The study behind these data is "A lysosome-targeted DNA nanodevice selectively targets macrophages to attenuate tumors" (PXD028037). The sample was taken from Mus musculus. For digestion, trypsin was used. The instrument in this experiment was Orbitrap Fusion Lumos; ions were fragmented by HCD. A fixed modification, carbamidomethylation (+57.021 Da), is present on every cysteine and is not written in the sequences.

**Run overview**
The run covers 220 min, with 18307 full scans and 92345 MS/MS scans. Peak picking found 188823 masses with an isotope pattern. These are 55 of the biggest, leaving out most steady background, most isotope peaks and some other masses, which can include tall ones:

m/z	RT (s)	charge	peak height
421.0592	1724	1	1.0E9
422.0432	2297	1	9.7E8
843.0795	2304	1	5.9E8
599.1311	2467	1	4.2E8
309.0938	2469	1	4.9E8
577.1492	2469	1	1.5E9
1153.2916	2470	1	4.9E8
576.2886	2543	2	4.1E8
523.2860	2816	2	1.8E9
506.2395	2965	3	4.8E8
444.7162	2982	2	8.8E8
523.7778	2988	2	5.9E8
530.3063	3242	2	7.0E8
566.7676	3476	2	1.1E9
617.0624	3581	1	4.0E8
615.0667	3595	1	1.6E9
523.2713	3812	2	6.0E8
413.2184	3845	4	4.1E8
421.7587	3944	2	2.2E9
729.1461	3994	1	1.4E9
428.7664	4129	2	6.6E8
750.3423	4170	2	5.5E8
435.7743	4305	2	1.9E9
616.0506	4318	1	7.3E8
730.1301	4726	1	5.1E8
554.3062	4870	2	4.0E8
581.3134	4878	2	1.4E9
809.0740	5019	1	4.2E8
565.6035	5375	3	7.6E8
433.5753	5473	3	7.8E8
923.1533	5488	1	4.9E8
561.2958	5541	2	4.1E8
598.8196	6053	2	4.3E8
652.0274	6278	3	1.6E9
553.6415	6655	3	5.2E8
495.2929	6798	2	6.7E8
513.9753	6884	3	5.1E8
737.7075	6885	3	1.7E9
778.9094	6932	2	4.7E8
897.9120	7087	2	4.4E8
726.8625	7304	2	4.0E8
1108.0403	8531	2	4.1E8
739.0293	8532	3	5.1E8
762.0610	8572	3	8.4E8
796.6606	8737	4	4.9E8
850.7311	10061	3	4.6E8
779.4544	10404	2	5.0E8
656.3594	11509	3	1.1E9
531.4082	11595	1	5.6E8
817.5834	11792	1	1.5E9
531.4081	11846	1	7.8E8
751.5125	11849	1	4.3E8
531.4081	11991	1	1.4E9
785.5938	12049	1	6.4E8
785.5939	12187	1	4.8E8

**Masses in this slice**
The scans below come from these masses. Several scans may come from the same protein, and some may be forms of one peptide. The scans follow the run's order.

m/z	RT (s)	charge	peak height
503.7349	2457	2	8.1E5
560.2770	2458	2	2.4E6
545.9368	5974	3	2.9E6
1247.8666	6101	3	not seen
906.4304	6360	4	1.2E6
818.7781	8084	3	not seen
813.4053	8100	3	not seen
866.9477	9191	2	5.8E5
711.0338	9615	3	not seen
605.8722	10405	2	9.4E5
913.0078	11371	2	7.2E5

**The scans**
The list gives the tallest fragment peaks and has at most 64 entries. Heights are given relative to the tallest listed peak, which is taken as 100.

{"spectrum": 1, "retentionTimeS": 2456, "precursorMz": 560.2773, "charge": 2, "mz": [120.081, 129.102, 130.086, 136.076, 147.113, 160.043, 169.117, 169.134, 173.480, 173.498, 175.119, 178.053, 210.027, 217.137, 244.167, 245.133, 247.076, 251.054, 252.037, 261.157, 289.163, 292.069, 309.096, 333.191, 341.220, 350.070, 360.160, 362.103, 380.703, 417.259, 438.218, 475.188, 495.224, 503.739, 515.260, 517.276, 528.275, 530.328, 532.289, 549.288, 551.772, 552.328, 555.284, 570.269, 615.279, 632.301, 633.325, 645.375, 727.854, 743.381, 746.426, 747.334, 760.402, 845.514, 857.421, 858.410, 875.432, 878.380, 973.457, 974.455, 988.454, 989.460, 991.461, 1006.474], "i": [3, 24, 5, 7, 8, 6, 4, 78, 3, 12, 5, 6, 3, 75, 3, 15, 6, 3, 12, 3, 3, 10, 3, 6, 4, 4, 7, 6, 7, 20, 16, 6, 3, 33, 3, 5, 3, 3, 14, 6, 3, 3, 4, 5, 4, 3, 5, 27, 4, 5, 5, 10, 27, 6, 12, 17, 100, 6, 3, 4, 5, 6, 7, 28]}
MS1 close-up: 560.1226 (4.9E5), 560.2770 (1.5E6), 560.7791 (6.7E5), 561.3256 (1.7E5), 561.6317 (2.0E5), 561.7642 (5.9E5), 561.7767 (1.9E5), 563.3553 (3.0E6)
Top hit: LMDDLDRNK
Assignment confidence: almost certain
Interpreted peaks: 875.432 [y7] | 217.137 [a2] | 503.739 [y8^2] | 1006.474 [y8] | 760.402 [y6] | 645.375 [y5] | 129.102 [y1-18] | 417.259 [y3] | 858.410 [y7-17] | 438.218 [y7^2] | 245.133 [b2] | 532.289 [y4] | 857.421 [y7-18] | 147.113 [y1] | 360.160 [b3] | 380.703 [y6^2] | 475.188 [b4] | 989.460 [y8-17] | 362.103 [internal MDD] | 247.076 [internal MD] | 743.381 [y6-17] | 570.269 [b5-18] | 130.086 [y1-17] | 988.454 [y8-18] | 551.772 [p-17^2] | 261.157 [y2] | 973.457 [b8] | 495.224 [y8-17^2] | 515.260 [y4-17]

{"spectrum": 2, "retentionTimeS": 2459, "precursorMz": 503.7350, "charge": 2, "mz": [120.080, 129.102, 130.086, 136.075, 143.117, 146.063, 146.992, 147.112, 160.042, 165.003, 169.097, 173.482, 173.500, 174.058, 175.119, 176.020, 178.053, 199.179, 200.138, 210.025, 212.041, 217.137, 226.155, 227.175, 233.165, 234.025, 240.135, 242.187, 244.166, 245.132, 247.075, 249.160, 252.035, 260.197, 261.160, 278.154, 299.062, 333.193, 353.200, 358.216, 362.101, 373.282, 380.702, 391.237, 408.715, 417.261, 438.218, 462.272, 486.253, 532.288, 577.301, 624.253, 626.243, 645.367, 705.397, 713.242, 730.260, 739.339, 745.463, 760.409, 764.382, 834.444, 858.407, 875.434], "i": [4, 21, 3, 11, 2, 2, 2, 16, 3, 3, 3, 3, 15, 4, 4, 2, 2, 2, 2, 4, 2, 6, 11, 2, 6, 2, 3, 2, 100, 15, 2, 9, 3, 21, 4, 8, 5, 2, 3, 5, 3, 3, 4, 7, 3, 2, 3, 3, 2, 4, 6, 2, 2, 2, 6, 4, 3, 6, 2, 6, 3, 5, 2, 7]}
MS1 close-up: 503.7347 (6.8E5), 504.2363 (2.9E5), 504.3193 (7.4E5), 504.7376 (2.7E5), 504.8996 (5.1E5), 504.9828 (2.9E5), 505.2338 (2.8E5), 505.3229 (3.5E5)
Compared with scan 1, the neutral mass is about 113.08 Da lighter. The two peak together, so the shorter may have broken off the longer in the ion source. Shared peaks include scan 1's y2, y3, y4, y5, y6, y6^2, y7 and y7^2. Moved by the same mass: scan 1's b3 to 247.075 (b2 here), b4 to 362.101 (b3 here).
Top hit: MDDLDRNK
Assignment confidence: highly likely
Interpreted peaks: 129.102 [y1-18] | 147.112 [y1] | 875.434 [y7] | 760.409 [y6] | 261.160 [y2] | 532.288 [y4] | 380.702 [y6^2] | 130.086 [y1-17] | 362.101 [b3] | 438.218 [y7^2] | 645.367 [y5] | 858.407 [y7-17] | 417.261 [y3] | 247.075 [b2]

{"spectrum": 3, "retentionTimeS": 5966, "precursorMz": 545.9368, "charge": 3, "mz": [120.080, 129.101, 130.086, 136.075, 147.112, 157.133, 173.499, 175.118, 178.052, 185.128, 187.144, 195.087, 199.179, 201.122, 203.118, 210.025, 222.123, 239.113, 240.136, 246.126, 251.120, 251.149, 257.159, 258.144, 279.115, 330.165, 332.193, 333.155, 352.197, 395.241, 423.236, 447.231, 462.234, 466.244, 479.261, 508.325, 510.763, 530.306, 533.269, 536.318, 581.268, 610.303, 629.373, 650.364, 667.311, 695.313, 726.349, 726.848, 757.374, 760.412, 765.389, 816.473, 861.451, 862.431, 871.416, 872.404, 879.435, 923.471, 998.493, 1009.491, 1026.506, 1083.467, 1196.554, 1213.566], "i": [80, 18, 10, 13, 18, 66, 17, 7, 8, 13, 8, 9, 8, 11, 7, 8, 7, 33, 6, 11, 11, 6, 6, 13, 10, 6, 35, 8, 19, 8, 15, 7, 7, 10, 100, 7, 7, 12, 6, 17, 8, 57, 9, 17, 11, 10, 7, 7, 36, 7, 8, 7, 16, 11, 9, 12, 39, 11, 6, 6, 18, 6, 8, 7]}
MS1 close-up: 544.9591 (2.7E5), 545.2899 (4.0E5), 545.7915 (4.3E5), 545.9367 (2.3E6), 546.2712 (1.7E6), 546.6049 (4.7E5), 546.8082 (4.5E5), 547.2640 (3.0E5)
Top hit: KEPESYDGIVTNQR
Assignment confidence: highly likely
Interpreted peaks: 610.303 [b11^2] | 136.075 [imm Y] | 258.144 [b2] | 667.311 [b12^2] | 251.120 [y4-17^2] | 175.118 [y1] | 533.269 [y9^2] | 240.136 [b2-18]
Probably mixed in: DITMVAGGLGR, charge 2, m/z 545.29; its peaks: 330.165 [b3] | 530.306 [y6] | 629.373 [y7] | 760.412 [y8]

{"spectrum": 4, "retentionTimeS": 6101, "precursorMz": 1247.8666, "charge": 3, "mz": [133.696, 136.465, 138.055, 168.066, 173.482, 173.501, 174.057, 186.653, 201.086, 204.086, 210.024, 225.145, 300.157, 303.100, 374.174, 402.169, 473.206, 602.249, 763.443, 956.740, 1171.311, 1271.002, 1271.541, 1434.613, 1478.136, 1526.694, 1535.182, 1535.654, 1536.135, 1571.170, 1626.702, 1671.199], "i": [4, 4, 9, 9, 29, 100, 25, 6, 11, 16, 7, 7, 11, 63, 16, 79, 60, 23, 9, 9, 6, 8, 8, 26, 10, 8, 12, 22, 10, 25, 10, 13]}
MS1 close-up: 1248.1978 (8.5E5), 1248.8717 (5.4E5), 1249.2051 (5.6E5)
Top hit: [Acetyl]-MEVAEANSPTEEEEEEEEEGEETISEPRPHTR
Assignment confidence: highly likely
Interpreted peaks: 402.169 [b3] | 303.100 [b2] | 473.206 [b4] | 1434.613 [y24^2] | 174.057 [b1] | 602.249 [b5] | 374.174 [a3] | 201.086 [internal AE] | 300.157 [internal EVA] | 1478.136 [y25^2] | 1626.702 [y28-17^2] | 763.443 [y6]

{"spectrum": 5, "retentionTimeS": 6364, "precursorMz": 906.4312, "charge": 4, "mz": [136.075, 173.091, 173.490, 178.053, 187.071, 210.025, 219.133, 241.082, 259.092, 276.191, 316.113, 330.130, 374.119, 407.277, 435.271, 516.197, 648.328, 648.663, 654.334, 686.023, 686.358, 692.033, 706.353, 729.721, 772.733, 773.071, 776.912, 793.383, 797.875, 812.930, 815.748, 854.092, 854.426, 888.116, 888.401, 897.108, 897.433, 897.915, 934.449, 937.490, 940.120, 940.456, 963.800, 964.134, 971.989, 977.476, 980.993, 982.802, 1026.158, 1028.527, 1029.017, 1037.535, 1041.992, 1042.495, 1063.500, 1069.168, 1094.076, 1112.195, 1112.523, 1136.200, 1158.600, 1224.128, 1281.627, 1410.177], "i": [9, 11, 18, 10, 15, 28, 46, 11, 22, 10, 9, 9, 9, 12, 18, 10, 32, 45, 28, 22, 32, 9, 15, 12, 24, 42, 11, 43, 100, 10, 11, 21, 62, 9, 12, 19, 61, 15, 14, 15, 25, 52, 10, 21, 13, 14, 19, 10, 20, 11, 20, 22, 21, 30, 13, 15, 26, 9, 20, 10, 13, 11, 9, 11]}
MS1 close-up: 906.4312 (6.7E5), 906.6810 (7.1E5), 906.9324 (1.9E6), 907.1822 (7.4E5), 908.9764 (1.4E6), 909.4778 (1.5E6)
Top hit: LLAHPLQRPCQTHASYSLLEEDEEAGEEEATV
Assignment confidence: highly likely
Interpreted peaks: 854.426 [b22^3+i] | 940.456 [b24^3+i] | 219.133 [y2] | 773.071 [b20^3+i] | 654.334 [b17^3] | 1094.076 [b19^2] | 940.120 [b24^3] | 772.733 [b20^3] | 1037.535 [b18^2] | 964.134 [b25^3+i] | 854.092 [b22^3] | 1029.017 [b18-17^2] | 980.993 [b17^2] | 897.108 [b23^3] | 435.271 [b4] | 1158.600 [b20^2] | 971.989 [b17-18^2] | 729.721 [b19^3] | 407.277 [a4] | 1028.527 [b18-18^2] | 776.912 [b13^2] | 815.748 [b21^3] | 963.800 [b25^3] | 982.802 [b26^3] | 136.075 [imm Y] | 316.113 [internal GEE] | 692.033 [b18^3] | 374.119 [internal EED] | 330.130 [internal EEA]

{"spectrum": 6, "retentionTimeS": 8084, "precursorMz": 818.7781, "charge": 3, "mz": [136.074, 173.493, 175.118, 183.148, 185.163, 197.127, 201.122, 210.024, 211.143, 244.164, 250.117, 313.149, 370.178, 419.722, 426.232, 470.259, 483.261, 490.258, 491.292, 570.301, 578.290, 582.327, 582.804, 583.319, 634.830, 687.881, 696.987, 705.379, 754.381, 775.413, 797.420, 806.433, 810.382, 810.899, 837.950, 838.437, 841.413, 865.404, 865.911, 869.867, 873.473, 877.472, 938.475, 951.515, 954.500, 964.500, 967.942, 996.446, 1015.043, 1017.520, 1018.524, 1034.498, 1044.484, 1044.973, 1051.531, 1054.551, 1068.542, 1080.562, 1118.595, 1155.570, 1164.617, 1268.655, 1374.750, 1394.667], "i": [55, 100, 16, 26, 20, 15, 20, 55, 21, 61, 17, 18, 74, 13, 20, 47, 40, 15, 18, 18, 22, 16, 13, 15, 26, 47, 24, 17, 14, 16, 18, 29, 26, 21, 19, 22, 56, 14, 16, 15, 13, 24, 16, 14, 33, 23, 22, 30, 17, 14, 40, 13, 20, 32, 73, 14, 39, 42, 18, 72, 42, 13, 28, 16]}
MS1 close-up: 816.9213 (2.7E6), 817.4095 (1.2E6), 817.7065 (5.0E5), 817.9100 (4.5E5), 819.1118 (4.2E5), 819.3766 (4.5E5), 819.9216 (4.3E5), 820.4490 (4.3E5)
Top hit: SPQLGVQAGLEPILSSATVDSTKR
Assignment confidence: almost certain
Interpreted peaks: 1051.531 [y10] | 687.881 [y13^2] | 1164.617 [y11] | 1080.562 [b11] | 806.433 [y7] | 1374.750 [y13] | 877.472 [y8] | 964.500 [y9] | 838.437 [b9] | 426.232 [b4] | 313.149 [b3] | 491.292 [y4] | 705.379 [y6] | 1015.043 [y20^2] | 175.118 [y1] | 582.327 [b6] | 951.515 [b10] | 1034.498 [y10-17]

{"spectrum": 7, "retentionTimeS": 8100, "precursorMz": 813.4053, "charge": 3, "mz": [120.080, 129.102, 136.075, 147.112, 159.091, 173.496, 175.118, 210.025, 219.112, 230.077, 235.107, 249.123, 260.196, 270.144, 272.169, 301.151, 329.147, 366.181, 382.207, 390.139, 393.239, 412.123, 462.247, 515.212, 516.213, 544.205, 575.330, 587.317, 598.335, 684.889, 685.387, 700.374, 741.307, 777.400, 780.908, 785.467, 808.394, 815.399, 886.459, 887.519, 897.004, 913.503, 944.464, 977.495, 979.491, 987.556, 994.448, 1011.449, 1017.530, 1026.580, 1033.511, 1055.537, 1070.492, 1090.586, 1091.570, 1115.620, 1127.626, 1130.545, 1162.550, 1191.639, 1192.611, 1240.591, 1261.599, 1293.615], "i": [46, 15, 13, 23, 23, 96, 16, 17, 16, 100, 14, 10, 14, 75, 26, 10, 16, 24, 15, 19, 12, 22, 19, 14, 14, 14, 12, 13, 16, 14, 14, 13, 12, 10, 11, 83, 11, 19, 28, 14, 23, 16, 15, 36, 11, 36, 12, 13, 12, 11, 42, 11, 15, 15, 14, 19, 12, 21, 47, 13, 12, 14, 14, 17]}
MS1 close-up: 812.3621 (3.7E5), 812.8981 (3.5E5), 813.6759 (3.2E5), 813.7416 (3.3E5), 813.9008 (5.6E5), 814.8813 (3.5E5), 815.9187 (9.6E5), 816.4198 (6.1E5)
Top hit: DNVPDPDQTSPGVQTTPLIWTR isolated at M+1
Assignment confidence: highly likely
Interpreted peaks: 230.077 [b2] | 785.467 [y6] | 987.556 [y8] | 159.091 [imm W] | 1115.620 [y9] | 462.247 [y3] | 175.118 [y1] | 329.147 [b3] | 382.207 [internal PGVQ] | 685.387 [y12^2+i] | 684.889 [y12^2] | 575.330 [y4] | 393.239 [y6^2] | 301.151 [a3]

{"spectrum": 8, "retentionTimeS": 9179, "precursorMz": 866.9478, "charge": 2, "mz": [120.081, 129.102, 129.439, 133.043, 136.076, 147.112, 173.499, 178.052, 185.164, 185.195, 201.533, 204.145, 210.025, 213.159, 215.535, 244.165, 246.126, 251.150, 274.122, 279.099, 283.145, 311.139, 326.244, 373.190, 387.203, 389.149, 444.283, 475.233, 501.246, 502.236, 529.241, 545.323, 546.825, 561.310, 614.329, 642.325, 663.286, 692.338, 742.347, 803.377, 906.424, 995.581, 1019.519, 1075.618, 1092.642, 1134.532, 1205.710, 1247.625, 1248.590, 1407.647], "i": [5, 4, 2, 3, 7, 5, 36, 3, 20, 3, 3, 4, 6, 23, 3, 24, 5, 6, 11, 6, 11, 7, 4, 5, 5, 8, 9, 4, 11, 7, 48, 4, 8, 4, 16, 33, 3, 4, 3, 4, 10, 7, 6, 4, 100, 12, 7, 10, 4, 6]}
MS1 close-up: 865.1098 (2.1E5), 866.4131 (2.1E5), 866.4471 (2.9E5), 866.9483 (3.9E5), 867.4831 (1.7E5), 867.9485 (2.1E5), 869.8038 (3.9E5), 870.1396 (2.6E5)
Top hit: VIICLDLSEEMSVPK
Assignment confidence: almost certain
Interpreted peaks: 244.165 [y2] | 213.159 [b2] | 185.164 [a2] | 1134.532 [y10] | 501.246 [y9-18^2] | 906.424 [y8] | 1247.625 [y11] | 389.149 [internal CLD] | 502.236 [internal ICLD] | 1019.519 [y9] | 1407.647 [y12] | 147.112 [y1] | 387.203 [internal IIC] | 561.310 [y5] | 326.244 [b3] | 129.102 [y1-18] | 133.043 [imm C(cam)]

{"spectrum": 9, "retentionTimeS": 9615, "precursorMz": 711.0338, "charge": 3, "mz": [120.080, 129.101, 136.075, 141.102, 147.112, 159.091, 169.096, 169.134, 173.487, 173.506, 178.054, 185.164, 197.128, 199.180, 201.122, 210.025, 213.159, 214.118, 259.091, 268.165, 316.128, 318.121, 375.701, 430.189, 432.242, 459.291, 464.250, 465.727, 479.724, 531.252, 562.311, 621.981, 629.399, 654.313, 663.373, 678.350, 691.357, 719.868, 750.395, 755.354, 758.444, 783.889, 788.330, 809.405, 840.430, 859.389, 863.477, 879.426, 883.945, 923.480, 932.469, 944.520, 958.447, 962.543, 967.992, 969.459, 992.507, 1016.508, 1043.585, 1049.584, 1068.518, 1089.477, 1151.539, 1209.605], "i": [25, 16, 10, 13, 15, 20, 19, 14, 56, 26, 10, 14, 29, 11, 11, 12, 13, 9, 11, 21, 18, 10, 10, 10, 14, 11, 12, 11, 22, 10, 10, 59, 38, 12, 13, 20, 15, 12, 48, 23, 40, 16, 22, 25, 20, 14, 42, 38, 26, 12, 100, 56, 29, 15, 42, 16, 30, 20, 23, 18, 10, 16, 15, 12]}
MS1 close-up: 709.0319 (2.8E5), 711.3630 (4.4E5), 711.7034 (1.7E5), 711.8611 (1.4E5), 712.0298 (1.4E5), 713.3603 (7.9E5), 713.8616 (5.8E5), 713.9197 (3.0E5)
Top hit: VPAPSIEDICSVLSTVCRK
Assignment confidence: almost certain
Interpreted peaks: 932.469 [y16^2] | 621.981 [y16^3] | 944.520 [y8-18] | 750.395 [y6] | 863.477 [y7] | 967.992 [y17^2] | 197.128 [b2] | 883.945 [y15^2] | 809.405 [b8] | 268.165 [b3] | 1016.508 [y18^2] | 840.430 [y14^2] | 169.096 [internal PA] | 1049.584 [y9] | 783.889 [y13^2] | 129.101 [y1-18] | 962.543 [y8] | 1151.539 [b11-18] | 147.112 [y1] | 169.134 [a2] | 185.164 [internal VL-28] | 432.242 [y7^2] | 213.159 [internal VL] | 141.102 [internal PA-28] | 663.373 [y5] | 1209.605 [y10] | 923.480 [y16-18^2] | 201.122 [internal SI] | 562.311 [y4] | 375.701 [y6^2]
Probably mixed in: YM[Oxidation]HSGPVVAMVWEGLNVVK, charge 3, m/z 711.36; its peaks: 459.291 [y4] | 629.399 [y6] | 758.444 [y7] | 958.447 [b9] | 1043.585 [y9]

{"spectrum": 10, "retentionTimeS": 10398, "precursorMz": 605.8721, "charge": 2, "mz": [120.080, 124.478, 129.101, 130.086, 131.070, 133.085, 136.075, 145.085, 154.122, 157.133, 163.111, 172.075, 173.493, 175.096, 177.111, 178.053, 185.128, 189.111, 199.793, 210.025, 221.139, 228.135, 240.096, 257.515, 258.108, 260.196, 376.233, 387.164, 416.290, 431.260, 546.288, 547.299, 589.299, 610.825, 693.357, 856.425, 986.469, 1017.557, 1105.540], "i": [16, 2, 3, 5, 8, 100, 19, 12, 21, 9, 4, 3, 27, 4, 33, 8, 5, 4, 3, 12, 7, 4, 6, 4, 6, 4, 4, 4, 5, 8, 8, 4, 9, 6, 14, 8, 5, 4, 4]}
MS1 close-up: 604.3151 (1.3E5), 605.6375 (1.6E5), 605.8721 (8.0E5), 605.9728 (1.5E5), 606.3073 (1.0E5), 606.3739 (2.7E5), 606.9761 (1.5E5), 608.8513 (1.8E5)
Top hit: unidentified
Several fragments fit a peptide of similar m/z: ALEQFLQEYFDGNLK, charge 3, m/z 605.64; its peaks: 185.128 [b2] | 260.196 [y2] | 431.260 [y4] | 546.288 [y5] | 589.299 [b5] | 693.357 [y6] | 856.425 [y7]

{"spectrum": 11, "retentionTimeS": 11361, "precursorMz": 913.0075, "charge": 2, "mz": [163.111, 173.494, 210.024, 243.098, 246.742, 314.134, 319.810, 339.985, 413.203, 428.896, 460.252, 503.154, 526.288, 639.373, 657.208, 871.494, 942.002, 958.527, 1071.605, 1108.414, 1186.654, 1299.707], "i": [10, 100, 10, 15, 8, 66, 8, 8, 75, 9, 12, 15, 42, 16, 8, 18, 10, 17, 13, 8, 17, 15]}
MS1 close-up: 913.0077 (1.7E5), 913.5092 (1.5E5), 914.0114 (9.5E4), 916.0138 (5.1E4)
Top hit: [Acetyl]-AEAVLIDLSGLQLNAQK
Assignment confidence: almost certain
Interpreted peaks: 413.203 [b4] | 314.134 [b3] | 526.288 [b5] | 871.494 [y8] | 1186.654 [y11] | 958.527 [y9] | 639.373 [b6] | 1299.707 [y12] | 243.098 [b2] | 1071.605 [y10] | 460.252 [y4]

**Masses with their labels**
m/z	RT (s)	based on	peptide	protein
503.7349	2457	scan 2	MDDLDRNK	S100a6
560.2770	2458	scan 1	LMDDLDRNK	S100a6
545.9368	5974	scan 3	KEPESYDGIVTNQR	Lacc1
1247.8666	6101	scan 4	[Acetyl]-MEVAEANSPTEEEEEEEEEGEETISEPRPHTR	Babam1
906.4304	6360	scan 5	LLAHPLQRPCQTHASYSLLEEDEEAGEEEATV	Babam1
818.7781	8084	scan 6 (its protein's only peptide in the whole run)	SPQLGVQAGLEPILSSATVDSTKR	Ankle2 (rests on one peptide)
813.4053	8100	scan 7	DNVPDPDQTSPGVQTTPLIWTR isolated at M+1	Fxyd5
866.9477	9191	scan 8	VIICLDLSEEMSVPK	Babam1
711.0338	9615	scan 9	VPAPSIEDICSVLSTVCRK	Rfc3
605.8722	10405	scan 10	not assigned	-
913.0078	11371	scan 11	[Acetyl]-AEAVLIDLSGLQLNAQK	Lacc1

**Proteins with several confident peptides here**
- Scans 1 and 2: 2 peptides of Protein S100-A6 (S100a6, P14069). These scans cover residues 56-64 of its 89 residues.
- Scans 3 and 11: 2 peptides of Purine nucleoside phosphorylase LACC1 (Lacc1, Q8BZT9). These scans cover residues 2-18 and 260-273 of its 430 residues.
- Scans 4, 5 and 8: 3 peptides of BRISC and BRCA1-A complex member 1 (Babam1, Q3UI43). These scans cover residues 1-32, 99-113 and 302-333 of its 333 residues.